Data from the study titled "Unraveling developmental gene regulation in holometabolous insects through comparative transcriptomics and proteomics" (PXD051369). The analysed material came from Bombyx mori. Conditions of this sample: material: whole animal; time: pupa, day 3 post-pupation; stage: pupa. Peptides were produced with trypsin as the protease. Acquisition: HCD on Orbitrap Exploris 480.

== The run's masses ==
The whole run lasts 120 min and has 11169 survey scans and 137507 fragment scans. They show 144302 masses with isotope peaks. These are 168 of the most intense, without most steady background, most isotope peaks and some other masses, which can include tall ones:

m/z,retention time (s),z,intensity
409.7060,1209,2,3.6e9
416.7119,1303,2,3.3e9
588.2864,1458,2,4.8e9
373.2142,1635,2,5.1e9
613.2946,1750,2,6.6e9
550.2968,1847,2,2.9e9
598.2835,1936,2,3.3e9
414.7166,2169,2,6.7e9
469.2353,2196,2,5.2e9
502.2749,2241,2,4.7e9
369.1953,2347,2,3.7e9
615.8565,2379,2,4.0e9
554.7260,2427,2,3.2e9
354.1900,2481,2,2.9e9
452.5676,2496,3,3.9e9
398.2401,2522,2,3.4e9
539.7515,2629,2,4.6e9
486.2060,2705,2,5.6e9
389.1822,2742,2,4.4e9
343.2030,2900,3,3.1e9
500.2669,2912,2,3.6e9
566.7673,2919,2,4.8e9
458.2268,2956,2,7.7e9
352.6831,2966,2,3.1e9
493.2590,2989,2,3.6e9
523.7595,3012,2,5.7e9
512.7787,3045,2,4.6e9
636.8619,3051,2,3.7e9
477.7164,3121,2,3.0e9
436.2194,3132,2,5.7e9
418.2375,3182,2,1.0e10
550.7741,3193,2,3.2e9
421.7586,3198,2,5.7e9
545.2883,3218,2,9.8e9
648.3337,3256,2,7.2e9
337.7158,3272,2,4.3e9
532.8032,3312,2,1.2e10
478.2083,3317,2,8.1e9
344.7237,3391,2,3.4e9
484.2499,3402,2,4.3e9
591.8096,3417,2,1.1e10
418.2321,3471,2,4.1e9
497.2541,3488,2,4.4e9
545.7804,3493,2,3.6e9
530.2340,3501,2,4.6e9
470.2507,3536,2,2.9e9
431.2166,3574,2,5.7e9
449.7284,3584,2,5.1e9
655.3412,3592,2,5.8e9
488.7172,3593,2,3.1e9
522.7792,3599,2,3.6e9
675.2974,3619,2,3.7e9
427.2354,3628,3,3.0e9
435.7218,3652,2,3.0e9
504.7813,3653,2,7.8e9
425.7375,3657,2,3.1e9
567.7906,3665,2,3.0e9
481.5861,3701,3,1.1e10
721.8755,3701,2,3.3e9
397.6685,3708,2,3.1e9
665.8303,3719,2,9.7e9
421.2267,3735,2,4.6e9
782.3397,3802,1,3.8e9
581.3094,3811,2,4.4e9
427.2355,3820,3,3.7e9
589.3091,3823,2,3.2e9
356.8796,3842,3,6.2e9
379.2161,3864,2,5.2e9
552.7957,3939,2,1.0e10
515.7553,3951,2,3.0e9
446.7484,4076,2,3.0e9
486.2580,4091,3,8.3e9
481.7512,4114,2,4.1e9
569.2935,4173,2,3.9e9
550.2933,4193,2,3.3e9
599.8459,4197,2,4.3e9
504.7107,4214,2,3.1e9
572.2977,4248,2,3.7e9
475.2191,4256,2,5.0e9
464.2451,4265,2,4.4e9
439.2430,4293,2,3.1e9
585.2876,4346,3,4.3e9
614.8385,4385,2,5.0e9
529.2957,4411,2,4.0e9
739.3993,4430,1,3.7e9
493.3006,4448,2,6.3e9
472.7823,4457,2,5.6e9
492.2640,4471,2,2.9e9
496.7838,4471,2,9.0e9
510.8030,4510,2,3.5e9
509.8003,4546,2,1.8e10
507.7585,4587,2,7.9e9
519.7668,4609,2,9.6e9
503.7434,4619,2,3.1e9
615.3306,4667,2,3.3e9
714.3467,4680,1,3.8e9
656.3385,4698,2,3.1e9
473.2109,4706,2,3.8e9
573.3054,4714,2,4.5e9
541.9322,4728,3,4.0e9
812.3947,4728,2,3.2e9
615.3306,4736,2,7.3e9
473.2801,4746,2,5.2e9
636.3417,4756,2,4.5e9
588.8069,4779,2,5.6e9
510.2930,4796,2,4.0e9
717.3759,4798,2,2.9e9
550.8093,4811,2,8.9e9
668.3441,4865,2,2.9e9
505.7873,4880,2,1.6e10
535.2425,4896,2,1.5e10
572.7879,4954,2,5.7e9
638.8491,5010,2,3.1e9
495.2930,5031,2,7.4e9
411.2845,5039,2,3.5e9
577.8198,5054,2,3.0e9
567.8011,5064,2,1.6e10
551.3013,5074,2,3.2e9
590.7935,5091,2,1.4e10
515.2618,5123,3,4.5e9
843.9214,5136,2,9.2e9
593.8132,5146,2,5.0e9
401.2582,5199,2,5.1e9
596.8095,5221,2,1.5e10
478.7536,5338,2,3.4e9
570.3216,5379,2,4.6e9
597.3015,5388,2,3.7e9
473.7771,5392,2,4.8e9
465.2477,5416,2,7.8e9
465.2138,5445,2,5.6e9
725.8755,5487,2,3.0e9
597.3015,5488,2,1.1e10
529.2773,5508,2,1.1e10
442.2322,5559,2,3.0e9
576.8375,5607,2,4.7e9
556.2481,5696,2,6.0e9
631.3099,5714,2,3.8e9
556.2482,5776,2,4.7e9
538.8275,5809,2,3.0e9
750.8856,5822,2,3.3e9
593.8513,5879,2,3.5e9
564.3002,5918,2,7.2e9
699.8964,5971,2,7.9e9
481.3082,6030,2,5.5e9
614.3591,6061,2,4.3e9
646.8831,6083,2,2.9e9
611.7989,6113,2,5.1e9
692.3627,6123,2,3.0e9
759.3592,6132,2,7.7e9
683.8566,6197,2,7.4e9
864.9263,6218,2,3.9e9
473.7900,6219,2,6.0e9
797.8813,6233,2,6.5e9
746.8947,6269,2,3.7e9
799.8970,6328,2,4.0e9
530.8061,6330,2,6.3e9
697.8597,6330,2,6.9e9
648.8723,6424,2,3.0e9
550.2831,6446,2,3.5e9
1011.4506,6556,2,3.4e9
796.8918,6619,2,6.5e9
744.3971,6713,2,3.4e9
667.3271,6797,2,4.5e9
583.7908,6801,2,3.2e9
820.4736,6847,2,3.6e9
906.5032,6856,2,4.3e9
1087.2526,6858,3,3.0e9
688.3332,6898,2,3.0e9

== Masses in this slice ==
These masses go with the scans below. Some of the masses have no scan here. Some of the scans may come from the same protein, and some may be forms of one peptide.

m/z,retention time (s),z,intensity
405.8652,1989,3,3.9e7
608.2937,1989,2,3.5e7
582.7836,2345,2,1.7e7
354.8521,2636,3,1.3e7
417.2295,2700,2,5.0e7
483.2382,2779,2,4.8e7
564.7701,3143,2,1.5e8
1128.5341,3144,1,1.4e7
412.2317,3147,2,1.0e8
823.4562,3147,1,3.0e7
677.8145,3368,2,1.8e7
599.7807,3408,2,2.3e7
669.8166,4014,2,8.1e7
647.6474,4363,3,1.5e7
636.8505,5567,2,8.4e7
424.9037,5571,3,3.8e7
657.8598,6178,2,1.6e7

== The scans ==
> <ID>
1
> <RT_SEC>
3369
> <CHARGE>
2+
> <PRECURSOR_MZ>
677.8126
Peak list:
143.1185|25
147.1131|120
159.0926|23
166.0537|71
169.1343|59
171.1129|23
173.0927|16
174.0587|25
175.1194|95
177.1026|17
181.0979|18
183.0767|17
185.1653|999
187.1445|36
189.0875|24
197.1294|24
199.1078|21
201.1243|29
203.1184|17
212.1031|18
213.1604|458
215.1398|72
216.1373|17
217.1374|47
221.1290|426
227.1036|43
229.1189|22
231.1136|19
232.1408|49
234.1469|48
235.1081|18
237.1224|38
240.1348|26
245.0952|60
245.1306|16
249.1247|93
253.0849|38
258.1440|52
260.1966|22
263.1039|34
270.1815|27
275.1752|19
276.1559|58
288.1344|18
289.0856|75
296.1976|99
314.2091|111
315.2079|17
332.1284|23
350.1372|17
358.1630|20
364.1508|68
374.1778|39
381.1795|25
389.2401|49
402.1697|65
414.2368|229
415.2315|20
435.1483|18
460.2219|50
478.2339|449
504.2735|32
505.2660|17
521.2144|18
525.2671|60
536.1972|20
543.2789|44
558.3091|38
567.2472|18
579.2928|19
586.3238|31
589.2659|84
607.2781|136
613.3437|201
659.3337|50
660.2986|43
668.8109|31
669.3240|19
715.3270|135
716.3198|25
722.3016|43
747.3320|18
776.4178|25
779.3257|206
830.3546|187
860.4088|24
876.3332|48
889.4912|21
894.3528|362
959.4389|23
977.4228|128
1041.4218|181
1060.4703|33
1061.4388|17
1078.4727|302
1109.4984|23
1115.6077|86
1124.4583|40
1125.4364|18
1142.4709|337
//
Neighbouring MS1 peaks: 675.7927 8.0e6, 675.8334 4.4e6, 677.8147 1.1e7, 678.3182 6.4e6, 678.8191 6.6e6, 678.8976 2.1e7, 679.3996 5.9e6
Candidates, best first:
1. VITFDGDEPM(ox)SK: 99%
Source protein: Luciferin 4-monooxygenase (A0A8R2M247)
Ions assigned:
a2 185.1653
b2 213.1604
y4 478.2339
int TF-28 221.1290
y8 894.3528
y10 1142.4709
y10-64 1078.4727
y4-64 414.2368
y7 779.3257
y8-64 830.3546
y9 1041.4218
y5 607.2781
y7-64 715.3270
y9-64 977.4228
y1 147.1131
b3 314.2091
b3-18 296.1976
int TF 249.1247
y5-18 589.2659
int IT 215.1398
y3-17 364.1508
int PM(ox) 245.0952
y4-18 460.2219
y2 234.1469
y5-64 543.2789
y6 722.3016
int EP 227.1036
y10-18 1124.4583
int IT-28 187.1445
int FD 263.1039
precursor-18^2+ 668.8109
y3 381.1795
int IT-18 197.1294
int PM(ox)S 332.1284
int EP-28 199.1078
int TF-18 231.1136
y9^2+ 521.2144
int FD-28 235.1081
y10-17 1125.4364
y2-18 216.1373

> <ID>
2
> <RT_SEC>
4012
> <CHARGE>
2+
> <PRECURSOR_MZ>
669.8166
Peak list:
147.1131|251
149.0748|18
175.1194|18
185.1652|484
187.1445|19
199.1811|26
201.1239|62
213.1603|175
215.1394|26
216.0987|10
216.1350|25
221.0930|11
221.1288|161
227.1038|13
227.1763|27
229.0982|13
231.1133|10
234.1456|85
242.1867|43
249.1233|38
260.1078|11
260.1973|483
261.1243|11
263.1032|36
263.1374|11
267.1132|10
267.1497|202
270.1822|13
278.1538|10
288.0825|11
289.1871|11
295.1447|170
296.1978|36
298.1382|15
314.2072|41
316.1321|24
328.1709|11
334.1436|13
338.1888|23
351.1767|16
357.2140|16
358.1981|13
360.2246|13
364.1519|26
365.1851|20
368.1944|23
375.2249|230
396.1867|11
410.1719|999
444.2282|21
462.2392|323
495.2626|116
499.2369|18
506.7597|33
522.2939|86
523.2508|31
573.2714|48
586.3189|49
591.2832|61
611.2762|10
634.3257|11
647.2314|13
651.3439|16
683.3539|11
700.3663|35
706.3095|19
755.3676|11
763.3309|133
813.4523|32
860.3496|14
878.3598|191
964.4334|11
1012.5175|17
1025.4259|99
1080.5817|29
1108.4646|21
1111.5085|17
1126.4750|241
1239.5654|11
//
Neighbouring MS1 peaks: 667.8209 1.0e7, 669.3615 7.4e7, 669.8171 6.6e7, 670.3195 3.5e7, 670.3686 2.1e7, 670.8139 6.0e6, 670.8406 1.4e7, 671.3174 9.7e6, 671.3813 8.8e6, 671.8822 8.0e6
Against scan 1, this peptide measures about 15.99 Da lighter. Shared peaks include that scan's b2, b3, y1 and y2. Moved by the same mass: that scan's y3 to 365.1851, y4 to 462.2392, y5 to 591.2832, y6 to 706.3095, y7 to 763.3309.
Candidates, best first:
1. VITFDGDEPMSK: 99%
Source protein: Luciferin 4-monooxygenase (A0A8R2M247)
Ions assigned:
a2 185.1652
y4 462.2392
y1 147.1131
y10 1126.4750
y8 878.3598
b2 213.1603
int TF-28 221.1288
y7 763.3309
y9 1025.4259
y2 234.1456
y5 591.2832
y5-18 573.2714
b3 314.2072
int TF 249.1233
b3-18 296.1978
int FD 263.1032
int TFD 364.1519
int IT 215.1394
y2-18 216.1350
int PMS 316.1321
y4-18 444.2282
y10-18 1108.4646
y3 365.1851
int IT-28 187.1445
y6 706.3095
y8-18 860.3496
int EP 227.1038
y11 1239.5654
int DGD 288.0825
y11-18^2+ 611.2762
int TF-18 231.1133

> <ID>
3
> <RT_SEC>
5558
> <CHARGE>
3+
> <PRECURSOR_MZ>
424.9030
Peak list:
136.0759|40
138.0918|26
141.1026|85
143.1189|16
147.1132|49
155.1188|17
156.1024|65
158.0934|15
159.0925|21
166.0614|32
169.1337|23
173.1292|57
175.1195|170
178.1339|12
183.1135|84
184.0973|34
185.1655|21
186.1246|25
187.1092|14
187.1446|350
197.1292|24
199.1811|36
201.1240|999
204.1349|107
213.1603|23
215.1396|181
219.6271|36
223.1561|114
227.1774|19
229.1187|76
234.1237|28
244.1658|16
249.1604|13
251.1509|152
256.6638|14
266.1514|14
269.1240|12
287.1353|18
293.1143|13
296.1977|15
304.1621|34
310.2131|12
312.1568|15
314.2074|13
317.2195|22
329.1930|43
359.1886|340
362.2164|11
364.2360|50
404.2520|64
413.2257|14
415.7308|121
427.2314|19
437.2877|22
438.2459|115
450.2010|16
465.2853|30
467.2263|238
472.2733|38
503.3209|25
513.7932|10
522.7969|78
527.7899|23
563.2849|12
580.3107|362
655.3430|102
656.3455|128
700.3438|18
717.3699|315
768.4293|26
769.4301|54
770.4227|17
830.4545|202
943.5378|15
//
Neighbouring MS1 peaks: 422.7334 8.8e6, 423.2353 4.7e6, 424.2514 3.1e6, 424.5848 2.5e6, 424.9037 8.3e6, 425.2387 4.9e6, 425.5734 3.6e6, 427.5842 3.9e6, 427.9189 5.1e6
Candidates, best first:
1. DLTLLHIYER: 99%
Source protein: Fibrohexamerin (P25, P04148)
Ions assigned:
a2 201.1240
y4 580.3107
int LT-28 187.1446
y5^2+ 359.1886
y5 717.3699
y3 467.2263
y6 830.4545
int LT 215.1396
y1 175.1195
int LH 251.1509
y6^2+ 415.7308
int LH-28 223.1561
y8^2+ 522.7969
b2 229.1187
int LLH 364.2360
immonium Y 136.0759
y7^2+ 472.2733
int LL-28 199.1811
y2 304.1621
int TLLH 465.2853
int LT-18 197.1292
int LL 227.1774
y5-17 700.3438
y2-17 287.1353
y3-17 450.2010
y7 943.5378
b3-18 312.1568
y1-17 158.0934
int YE 293.1143
y4-17 563.2849
y8-18^2+ 513.7932

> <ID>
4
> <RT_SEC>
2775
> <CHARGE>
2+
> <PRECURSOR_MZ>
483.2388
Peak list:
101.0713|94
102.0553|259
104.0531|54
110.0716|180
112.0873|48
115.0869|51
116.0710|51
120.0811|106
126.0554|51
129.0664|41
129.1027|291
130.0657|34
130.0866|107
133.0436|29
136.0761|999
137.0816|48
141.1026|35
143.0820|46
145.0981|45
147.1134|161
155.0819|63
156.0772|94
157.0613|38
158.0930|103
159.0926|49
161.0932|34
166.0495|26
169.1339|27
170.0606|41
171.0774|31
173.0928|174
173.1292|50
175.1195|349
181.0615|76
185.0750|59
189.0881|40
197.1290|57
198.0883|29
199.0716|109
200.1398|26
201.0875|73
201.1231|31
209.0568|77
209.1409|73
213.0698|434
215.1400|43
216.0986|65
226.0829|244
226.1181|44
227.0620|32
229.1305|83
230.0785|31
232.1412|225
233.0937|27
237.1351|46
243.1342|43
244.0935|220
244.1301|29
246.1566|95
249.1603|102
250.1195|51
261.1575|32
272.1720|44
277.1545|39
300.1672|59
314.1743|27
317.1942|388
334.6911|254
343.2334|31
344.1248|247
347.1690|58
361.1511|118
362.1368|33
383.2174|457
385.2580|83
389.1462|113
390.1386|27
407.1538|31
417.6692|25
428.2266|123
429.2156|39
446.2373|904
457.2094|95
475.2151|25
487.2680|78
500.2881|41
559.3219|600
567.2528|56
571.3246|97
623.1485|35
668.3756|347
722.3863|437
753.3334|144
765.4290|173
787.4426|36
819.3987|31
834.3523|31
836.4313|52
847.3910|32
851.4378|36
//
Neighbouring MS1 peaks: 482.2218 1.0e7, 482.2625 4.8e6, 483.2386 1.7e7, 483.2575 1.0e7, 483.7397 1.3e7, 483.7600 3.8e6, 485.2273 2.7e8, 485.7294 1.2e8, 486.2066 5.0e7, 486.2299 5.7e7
Candidates, best first:
1. ENYLEAAR: 99%
Source protein: Luciferin 4-monooxygenase (A0A8R2M247)
Ions assigned:
immonium Y 136.0761
y4 446.2373
y5 559.3219
y6 722.3863
y3 317.1942
y1 175.1195
a1 102.0553
b2-18 226.0829
b2 244.0935
int EA-28 173.0928
y4-18 428.2266
b3-18 389.1462
y1-17 158.0930
int YL-28 249.1603
y2 246.1566
y2-17 229.1305
int EA 201.0875
a2 216.0986
y3-17 300.1672
y7 836.4313
int AA-28 115.0869
immonium R-17 112.0873
int AA 143.0820
int LE 243.1342
int LE-28 215.1400
int YL 277.1545
y7-17 819.3987
b3 407.1538
int LEA 314.1743

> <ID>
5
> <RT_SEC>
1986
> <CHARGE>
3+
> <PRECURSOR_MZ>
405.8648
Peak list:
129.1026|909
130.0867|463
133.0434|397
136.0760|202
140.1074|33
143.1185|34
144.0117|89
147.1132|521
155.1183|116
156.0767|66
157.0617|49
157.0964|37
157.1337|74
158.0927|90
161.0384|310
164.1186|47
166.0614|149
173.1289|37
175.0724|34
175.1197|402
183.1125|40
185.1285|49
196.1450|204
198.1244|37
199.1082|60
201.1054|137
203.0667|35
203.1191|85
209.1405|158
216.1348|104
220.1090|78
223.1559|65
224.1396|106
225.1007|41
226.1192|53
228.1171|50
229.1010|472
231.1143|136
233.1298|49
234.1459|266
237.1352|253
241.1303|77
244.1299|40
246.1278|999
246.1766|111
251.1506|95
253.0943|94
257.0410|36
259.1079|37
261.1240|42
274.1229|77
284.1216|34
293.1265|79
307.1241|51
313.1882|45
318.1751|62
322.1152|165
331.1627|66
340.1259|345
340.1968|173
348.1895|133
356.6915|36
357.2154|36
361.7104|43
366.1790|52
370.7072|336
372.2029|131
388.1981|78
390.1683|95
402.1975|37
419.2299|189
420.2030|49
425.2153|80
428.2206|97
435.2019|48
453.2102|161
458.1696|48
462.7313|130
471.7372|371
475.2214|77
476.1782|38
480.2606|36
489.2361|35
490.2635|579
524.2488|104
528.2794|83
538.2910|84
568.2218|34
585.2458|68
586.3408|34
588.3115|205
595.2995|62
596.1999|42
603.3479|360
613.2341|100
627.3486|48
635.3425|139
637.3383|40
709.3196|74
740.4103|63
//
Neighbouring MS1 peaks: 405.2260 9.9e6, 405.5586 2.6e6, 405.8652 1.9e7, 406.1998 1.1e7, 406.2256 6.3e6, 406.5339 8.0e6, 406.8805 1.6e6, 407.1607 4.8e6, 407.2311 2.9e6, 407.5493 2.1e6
Candidates, best first:
1. C(cam)ISDHLAANSK: 99%
Source protein: Fibrohexamerin (P25, P04148)
Ions assigned:
a2 246.1278
y1-18 129.1026
y5 490.2635
y1 147.1132
y1-17 130.0867
a1 133.0434
y9^2+ 471.7372
y6 603.3479
int SDH 340.1259
y7^2+ 370.7072
y2 234.1459
y4 419.2299
int SDH-18 322.1152
int ISDH 453.2102
y3 348.1895
y9-18^2+ 462.7313
y2-18 216.1348
y8^2+ 428.2206
int HL 251.1506
int DH 253.0943
y10^2+ 528.2794
b2 274.1229
int LA-28 157.1337
y3-17 331.1627
int HL-28 223.1559
y7 740.4103
int DHL 366.1790
b5^2+ 307.1241
int LA 185.1285
b4-18 458.1696
int DH-28 225.1007
b4 476.1782
y4-17 402.1975
int SD 203.0667
int SD-28 175.0724

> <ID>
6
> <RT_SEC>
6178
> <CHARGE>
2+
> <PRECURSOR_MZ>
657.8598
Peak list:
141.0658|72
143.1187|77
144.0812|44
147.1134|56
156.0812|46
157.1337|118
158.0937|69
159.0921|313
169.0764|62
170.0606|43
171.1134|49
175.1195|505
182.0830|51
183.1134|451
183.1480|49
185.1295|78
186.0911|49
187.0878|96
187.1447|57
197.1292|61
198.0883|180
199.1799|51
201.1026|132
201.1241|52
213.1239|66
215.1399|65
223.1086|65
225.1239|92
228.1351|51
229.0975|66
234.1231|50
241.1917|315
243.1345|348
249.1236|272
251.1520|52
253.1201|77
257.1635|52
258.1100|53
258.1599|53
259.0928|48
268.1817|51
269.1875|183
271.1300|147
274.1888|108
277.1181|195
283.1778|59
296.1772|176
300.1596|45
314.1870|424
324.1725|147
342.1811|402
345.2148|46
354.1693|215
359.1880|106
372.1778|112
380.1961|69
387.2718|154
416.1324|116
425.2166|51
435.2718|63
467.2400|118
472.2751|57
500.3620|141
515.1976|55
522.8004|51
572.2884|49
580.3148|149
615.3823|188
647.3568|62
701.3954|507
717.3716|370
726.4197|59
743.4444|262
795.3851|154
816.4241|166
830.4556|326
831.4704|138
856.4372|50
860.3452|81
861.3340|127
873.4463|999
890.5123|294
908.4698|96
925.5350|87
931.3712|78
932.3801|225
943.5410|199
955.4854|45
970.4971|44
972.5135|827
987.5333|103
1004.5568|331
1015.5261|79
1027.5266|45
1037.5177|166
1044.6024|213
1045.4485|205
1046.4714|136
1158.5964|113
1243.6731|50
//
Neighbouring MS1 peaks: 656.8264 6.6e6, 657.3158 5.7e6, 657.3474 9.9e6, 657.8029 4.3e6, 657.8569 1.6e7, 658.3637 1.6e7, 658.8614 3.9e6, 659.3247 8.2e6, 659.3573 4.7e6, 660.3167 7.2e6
Candidates, best first:
1. (ac)-DLTLLHIYER: 40%
Source protein: Fibrohexamerin (P25, P04148), if the peptide is right
Ions assigned:
y1 175.1195
y5 717.3716
a2 243.1345
y6 830.4556
b3-18 354.1693
y8 1044.6024
y7 943.5410
y4 580.3148
b2 271.1300
b3 372.1778
y5^2+ 359.1880
y7-18 925.5350
b2-18 253.1201
y1-17 158.0937
y7^2+ 472.2751
y8^2+ 522.8004

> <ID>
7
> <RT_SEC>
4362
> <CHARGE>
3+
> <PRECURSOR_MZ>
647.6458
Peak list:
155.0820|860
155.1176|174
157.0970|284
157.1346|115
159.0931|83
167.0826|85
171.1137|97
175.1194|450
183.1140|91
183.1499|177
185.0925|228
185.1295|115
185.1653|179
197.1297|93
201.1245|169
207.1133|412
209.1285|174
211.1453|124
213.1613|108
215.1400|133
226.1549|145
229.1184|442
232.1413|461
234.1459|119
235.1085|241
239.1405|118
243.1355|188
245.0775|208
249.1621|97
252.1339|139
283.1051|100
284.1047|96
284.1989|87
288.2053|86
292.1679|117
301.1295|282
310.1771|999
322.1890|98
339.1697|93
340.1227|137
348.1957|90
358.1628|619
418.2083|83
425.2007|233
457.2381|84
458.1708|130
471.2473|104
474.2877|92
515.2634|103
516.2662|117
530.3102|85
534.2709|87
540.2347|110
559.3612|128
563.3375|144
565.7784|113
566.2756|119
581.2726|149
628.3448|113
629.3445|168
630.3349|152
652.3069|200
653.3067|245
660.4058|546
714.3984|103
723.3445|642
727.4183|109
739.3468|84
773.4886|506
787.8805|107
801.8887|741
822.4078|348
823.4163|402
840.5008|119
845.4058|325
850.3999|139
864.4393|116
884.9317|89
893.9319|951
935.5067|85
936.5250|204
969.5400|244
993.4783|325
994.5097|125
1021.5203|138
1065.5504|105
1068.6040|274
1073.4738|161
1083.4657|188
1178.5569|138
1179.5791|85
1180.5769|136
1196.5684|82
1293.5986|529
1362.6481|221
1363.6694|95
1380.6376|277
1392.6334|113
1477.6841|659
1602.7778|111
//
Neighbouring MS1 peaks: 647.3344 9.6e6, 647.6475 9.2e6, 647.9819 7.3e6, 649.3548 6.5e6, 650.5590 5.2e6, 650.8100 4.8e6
Candidates, best first:
1. GPPSPIYRPC(cam)YLDDYK: 99%
Source protein: Fibrohexamerin (P25, P04148)
Ions assigned:
y2 310.1771
y14^2+ 893.9319
b2 155.0820
y12^2+ 801.8887
y13^2+ 845.4058
y5 653.3067
y3 425.2007
y8 1073.4738
b3 252.1339
y2-18 292.1679
y10 1392.6334
y12 1602.7778
y4 540.2347
int PSPIYR 714.3984
b4 339.1697
y14-18^2+ 884.9317
int PIYR 530.3102
b5-18 418.2083

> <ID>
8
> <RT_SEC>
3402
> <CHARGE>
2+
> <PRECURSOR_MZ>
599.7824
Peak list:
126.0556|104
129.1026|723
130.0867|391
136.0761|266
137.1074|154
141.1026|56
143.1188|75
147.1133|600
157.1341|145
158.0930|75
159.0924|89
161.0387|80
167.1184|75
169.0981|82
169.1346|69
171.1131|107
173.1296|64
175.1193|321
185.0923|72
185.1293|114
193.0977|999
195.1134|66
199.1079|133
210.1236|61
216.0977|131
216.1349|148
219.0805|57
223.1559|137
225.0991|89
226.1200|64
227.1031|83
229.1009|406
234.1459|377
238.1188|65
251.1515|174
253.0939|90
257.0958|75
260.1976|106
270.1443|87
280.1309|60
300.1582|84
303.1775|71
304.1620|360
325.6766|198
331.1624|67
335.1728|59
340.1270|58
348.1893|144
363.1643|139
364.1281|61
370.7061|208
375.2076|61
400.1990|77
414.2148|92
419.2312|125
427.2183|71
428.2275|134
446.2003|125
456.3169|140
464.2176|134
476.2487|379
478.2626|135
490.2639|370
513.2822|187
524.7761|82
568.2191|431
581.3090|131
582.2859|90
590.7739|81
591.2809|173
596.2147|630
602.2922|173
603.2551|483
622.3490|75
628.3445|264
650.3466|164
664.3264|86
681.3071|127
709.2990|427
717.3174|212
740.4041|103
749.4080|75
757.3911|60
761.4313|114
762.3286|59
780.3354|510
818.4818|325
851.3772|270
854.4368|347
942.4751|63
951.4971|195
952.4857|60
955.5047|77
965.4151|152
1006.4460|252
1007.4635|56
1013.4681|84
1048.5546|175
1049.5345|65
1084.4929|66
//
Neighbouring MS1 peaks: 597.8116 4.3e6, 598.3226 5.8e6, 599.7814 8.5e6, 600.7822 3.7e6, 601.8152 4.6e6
Relative to scan 5, the neutral mass is about 17.02 Da lighter. Shared peaks include that scan's y1, y2, y3, y4, y5, y7, y7^2+ and y8^2+. Shifted by that mass: scan 5's b2 to 257.0958.
Candidates, best first:
1. C(pyrocam)ISDHLAANSK: 75%
Source protein: Fibrohexamerin (P25, P04148), if the peptide is right
Ions assigned:
y1-18 129.1026
b5 596.2147
y1 147.1133
b7 780.3354
a5 568.2191
b6 709.2990
a2 229.1009
y1-17 130.0867
y2 234.1459
y5 490.2639
b8 851.3772
y7^2+ 370.7061
b9 965.4151
y2-18 216.1349
y3 348.1893
y8^2+ 428.2275
a6 681.3071
y4 419.2312
y7 740.4041
precursor-18^2+ 590.7739
b2 257.0958
y3-17 331.1624
y9 942.4751
b7-18 762.3286
int SDH 340.1270

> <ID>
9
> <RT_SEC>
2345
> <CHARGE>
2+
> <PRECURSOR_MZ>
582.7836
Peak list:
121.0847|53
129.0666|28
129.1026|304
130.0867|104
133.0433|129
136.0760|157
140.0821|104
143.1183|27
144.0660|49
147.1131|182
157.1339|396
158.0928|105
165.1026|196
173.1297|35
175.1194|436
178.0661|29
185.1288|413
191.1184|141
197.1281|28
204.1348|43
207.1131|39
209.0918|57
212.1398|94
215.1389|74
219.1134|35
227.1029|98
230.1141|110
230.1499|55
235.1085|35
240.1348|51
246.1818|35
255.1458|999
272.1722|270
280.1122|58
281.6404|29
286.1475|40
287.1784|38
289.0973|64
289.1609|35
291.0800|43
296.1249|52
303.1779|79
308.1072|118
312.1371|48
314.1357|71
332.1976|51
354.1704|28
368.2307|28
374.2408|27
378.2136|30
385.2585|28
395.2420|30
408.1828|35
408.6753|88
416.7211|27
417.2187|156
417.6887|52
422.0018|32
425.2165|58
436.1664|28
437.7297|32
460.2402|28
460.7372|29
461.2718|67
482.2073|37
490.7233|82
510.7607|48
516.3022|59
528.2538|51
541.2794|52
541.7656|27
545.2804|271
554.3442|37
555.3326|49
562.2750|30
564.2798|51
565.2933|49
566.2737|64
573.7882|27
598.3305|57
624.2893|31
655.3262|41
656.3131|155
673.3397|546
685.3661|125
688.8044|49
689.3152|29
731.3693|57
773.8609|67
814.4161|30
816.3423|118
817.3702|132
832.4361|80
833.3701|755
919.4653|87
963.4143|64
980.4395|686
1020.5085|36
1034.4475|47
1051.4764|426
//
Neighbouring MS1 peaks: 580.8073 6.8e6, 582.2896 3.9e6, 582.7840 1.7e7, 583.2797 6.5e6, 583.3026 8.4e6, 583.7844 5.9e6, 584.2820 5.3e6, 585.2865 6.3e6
Candidates, best first:
1. IAFC(cam)QQNQR: 99%
Source protein: Luciferin 4-monooxygenase (A0A8R2M247)
Ions assigned:
y6 833.3701
y7 980.4395
y5 673.3397
y1 175.1194
y8 1051.4764
b2 185.1288
a2 157.1339
y4 545.2804
y3 417.2187
y5-17 656.3131
int AF-28 191.1184
immonium C(cam) 133.0433
y6-17 816.3423
int FC(cam) 308.1072
y1-17 158.0928
y6-17^2+ 408.6753
y7^2+ 490.7233
y2 303.1779
int C(cam)Q 289.0973
y7-17 963.4143
int FC(cam)-28 280.1122
b3 332.1976
y4-17 528.2538
y8-17 1034.4475
y7-17^2+ 482.2073
int AF 219.1134
int FC(cam)Q 436.1664

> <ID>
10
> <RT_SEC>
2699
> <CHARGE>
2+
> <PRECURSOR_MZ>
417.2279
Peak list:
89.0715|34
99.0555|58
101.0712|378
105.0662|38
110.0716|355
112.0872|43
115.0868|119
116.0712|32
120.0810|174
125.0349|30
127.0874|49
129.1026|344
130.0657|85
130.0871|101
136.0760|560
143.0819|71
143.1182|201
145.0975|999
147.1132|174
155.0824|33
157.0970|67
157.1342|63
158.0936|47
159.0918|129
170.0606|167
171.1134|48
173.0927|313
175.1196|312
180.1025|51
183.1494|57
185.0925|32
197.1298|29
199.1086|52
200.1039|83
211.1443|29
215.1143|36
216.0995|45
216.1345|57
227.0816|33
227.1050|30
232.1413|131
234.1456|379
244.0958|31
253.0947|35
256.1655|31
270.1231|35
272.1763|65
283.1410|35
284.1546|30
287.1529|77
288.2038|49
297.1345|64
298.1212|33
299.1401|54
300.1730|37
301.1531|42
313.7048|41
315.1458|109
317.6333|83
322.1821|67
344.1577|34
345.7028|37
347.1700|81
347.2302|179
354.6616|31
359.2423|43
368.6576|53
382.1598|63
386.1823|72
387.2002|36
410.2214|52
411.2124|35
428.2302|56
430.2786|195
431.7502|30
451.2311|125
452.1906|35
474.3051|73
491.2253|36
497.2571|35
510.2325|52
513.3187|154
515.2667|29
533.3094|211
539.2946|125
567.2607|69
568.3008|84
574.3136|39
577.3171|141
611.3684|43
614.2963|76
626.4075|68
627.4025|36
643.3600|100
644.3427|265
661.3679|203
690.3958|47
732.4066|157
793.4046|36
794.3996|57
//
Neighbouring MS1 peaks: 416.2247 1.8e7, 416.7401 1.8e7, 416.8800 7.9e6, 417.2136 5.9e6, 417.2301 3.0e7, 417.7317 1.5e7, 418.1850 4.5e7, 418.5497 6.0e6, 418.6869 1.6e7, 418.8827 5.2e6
Candidates, best first:
1. TAQWLSK: 90%
Source protein: Fibrohexamerin (P25, P04148)
Ions assigned:
a2 145.0975
y2 234.1456
immonium Q 101.0712
y1-18 129.1026
b2 173.0927
y5-17 644.3427
y4 533.3094
y5 661.3679
y3 347.2302
y1 147.1132
y6 732.4066
immonium W 159.0918
y1-17 130.0871
y5-18 643.3600
int AQW 386.1823
y5-18^2+ 322.1821
y2-18 216.1345
int QWL 428.2302
b3 301.1531
b3-18 283.1410
b2-18 155.0824
int QWLS 515.2667
Looks chimeric with: AALM(ox)AAIR (2+), giving b2 143.0819, y1 175.1196, b3 256.1655, y2 288.2038, y3 359.2423, y4 430.2786, y5 577.3171, y6 690.3958

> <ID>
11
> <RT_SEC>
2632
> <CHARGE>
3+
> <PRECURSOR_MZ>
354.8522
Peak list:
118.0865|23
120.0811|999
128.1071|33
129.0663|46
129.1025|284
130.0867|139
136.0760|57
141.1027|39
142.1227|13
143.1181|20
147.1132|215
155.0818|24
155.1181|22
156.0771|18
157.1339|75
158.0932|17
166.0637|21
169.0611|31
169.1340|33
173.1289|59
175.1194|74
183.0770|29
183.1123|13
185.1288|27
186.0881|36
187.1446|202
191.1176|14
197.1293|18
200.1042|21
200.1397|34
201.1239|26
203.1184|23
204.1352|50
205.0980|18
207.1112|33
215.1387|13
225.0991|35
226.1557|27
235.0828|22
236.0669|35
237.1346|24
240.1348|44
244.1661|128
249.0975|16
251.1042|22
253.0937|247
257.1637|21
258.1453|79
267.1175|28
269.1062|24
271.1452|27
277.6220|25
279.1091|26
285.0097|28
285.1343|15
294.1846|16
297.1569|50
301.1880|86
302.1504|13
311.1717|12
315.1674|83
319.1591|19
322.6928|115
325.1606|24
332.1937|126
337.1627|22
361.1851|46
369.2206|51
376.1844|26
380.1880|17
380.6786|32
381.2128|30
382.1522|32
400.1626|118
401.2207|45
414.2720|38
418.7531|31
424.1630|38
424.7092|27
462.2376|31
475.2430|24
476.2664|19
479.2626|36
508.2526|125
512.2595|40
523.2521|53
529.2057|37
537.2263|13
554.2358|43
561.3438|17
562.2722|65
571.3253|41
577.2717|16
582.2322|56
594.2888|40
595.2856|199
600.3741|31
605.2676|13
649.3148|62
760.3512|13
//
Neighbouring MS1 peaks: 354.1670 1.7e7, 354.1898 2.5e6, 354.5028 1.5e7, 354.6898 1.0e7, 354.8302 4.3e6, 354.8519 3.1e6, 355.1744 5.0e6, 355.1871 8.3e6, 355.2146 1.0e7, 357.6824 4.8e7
Candidates, best first:
1. TLAQHMSFK: 99%
Source protein: Fibrohexamerin (P25, P04148)
Ions assigned:
immonium F 120.0811
y1-18 129.1025
y1 147.1132
a2 187.1446
y1-17 130.0867
y5 649.3148
y4 512.2595
y6-17^2+ 380.6786
y3 381.2128
y7^2+ 424.7092
b7-18^2+ 376.1844
y5^2+ 325.1606
int AQH 337.1627
b2-18 197.1293
y6-18^2+ 380.1880
y2 294.1846
b2 215.1387
y6-17 760.3512

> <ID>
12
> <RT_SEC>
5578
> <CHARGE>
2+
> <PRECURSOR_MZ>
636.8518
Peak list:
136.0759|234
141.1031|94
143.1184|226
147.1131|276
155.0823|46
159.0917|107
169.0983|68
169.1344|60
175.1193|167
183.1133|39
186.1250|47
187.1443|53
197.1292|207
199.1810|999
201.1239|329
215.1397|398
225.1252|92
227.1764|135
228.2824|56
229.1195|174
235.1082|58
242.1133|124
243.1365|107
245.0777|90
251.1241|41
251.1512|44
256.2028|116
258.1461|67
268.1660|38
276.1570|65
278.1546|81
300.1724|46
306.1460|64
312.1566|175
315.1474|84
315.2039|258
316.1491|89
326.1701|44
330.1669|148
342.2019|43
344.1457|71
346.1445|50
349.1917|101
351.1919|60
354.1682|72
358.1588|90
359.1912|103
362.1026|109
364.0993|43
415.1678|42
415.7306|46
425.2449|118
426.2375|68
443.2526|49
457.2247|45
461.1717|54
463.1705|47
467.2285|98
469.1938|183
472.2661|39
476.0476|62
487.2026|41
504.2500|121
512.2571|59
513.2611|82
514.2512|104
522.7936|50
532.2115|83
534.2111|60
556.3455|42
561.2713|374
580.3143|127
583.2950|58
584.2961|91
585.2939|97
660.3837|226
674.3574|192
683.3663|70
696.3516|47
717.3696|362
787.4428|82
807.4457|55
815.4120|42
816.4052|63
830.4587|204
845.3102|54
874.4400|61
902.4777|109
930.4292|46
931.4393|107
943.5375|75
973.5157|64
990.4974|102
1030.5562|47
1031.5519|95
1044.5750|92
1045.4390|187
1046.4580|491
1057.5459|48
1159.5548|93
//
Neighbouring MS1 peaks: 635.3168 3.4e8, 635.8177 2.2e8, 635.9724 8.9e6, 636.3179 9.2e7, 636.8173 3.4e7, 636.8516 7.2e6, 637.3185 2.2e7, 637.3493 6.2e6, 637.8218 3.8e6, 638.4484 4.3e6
The same neutral mass as scan 3, at another charge and at about the same time. The peaks in common include scan 3's y4, y5, y5^2+, y6, y6^2+, y7, y7^2+ and y8^2+.
Candidates, best first:
1. DLTLLHIYER: 99%
Source protein: Fibrohexamerin (P25, P04148)
Ions assigned:
y5 717.3696
a2 201.1239
immonium Y 136.0759
y6 830.4587
b3-18 312.1566
b2 229.1195
y1 175.1193
b3 330.1669
y4 580.3143
b4-18 425.2449
y5^2+ 359.1912
y3 467.2285
y8 1044.5750
y7 943.5375
y8^2+ 522.7936
b4 443.2526
y6^2+ 415.7306
y7^2+ 472.2661
Looks chimeric with: LIDDMVAYAMK (2+), giving y1 147.1131, b2 227.1764, y2 278.1546, b3 342.2019, y3 349.1917, y4 512.2571, y5 583.2950

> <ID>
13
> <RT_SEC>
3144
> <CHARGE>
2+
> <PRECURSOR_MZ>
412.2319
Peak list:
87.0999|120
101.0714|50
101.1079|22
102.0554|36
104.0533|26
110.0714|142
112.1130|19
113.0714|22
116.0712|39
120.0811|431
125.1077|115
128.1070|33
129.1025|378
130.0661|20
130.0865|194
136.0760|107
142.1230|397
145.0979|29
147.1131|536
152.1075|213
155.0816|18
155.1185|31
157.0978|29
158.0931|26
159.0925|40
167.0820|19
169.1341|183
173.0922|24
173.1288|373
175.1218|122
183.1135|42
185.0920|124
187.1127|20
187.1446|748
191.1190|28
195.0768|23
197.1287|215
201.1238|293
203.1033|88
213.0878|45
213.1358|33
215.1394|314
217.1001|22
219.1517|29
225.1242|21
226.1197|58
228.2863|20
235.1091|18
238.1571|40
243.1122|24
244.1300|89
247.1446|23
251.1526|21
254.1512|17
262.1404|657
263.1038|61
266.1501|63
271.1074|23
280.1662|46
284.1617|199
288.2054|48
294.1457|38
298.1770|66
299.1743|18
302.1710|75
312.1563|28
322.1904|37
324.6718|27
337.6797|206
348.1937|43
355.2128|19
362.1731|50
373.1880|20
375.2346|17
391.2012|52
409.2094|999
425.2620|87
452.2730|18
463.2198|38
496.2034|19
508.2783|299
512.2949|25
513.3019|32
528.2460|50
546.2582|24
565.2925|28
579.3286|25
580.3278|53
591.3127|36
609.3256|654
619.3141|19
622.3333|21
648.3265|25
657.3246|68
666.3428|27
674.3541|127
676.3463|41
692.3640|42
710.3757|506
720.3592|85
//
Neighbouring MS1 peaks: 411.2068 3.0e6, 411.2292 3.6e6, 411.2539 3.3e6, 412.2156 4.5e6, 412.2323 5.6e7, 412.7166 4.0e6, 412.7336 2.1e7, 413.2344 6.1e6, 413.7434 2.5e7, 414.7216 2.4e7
Candidates, best first:
1. LTTVFDK: 98%
Source protein: Fibrohexamerin (P25, P04148)
Ions assigned:
y3 409.2094
a2 187.1446
y2 262.1404
y5 609.3256
y1 147.1131
y6 710.3757
immonium F 120.0811
y1-18 129.1025
int TV-28 173.1288
b2 215.1394
y4 508.2783
int TV 201.1238
b2-18 197.1287
int TTV-18 284.1617
y1-17 130.0865
int TT-18 185.0920
y2-18 244.1300
int TT 203.1033
int TTV 302.1710
b3-18 298.1770
int FD 263.1038
y3-18 391.2012
int VFD 362.1731
int TVF 348.1937
int TV-18 183.1135
y6-18 692.3640
int TVFD 463.2198
y5-18 591.3127
int VF-28 219.1517
int VF 247.1446
immonium K 101.1079
int FD-28 235.1091

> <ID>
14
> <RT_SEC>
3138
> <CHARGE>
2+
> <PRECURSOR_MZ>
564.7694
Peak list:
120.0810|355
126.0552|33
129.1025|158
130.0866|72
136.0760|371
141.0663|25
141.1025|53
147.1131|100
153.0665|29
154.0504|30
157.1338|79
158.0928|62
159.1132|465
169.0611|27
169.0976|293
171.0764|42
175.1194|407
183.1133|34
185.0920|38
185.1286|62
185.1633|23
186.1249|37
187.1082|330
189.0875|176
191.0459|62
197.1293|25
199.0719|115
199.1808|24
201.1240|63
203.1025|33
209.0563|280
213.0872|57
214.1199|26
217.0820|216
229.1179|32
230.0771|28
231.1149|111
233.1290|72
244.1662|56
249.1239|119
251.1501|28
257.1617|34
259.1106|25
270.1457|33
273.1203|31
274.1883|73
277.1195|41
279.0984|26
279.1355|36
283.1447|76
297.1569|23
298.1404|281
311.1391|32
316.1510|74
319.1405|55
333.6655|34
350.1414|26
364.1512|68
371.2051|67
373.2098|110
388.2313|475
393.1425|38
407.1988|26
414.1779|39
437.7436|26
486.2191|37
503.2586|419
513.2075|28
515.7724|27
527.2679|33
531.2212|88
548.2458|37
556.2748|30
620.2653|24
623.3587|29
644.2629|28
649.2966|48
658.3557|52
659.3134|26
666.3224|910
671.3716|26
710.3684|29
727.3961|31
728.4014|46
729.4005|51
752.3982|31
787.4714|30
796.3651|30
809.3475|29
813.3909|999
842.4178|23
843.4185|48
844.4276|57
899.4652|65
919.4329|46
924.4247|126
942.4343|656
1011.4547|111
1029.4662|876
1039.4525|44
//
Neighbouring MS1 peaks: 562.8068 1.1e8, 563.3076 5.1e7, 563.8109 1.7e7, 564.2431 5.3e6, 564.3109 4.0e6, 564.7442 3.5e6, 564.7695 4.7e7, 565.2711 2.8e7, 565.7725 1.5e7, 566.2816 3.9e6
Candidates, best first:
1. VSEFYDNVR: 99%
Source protein: Fibrohexamerin (P25, P04148)
Ions assigned:
y6 813.3909
y5 666.3224
y8 1029.4662
y7 942.4343
y3 388.2313
a2 159.1132
y4 503.2586
y1 175.1194
immonium Y 136.0760
immonium F 120.0810
b2 187.1082
b2-18 169.0976
b3-18 298.1404
int SE 217.0820
int SE-28 189.0875
y7-18 924.4247
int EF-28 249.1239
int SE-18 199.0719
y8-18 1011.4547
int FY-28 283.1447
b3 316.1510
y2 274.1883
int SEF 364.1512
y3-17 371.2051
y1-17 158.0928
y5-17 649.2966
int EF 277.1195
int YDN 393.1425
int NV-28 186.1249
y5^2+ 333.6655
y2-17 257.1617
int FY 311.1391
y6-17 796.3651
int DN 230.0771
int YD 279.0984
int NV 214.1199
y6^2+ 407.1988
int EF-18 259.1106

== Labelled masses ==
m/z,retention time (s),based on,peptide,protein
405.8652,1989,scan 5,C(cam)ISDHLAANSK,P25
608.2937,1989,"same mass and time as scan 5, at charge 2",C(cam)ISDHLAANSK,P25
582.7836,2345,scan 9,IAFC(cam)QQNQR,Luciferin 4-monooxygenase (A0A8R2M247)
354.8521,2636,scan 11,TLAQHMSFK,P25
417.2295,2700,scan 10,TAQWLSK,P25
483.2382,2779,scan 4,ENYLEAAR,Luciferin 4-monooxygenase (A0A8R2M247)
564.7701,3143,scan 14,VSEFYDNVR,P25
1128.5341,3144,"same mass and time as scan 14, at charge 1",VSEFYDNVR,P25
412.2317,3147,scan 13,LTTVFDK,P25
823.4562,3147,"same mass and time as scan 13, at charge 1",LTTVFDK,P25
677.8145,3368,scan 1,VITFDGDEPM(ox)SK,Luciferin 4-monooxygenase (A0A8R2M247)
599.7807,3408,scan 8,C(pyrocam)ISDHLAANSK (uncertain),"P25, if the peptide is right"
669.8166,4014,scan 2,VITFDGDEPMSK,Luciferin 4-monooxygenase (A0A8R2M247)
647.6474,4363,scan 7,GPPSPIYRPC(cam)YLDDYK,P25
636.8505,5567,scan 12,DLTLLHIYER,P25
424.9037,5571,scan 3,DLTLLHIYER,P25
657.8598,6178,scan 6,(ac)-DLTLLHIYER (only a guess),"P25, if the peptide is right"

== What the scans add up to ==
- Scans 1, 2, 4 and 9: 3 peptides of Luciferin 4-monooxygenase (A0A8R2M247). These scans cover residues 112-128 and 136-147 of its 525 residues.
- Scans 3, 5, 7, 10, 11, 12, 13 and 14: 7 peptides of Fibrohexamerin (P25, P04148). These scans cover residues 18-44, 87-95, 115-123, 141-147 and 178-194 of its 220 residues. Scans 6 and 8 may belong here too.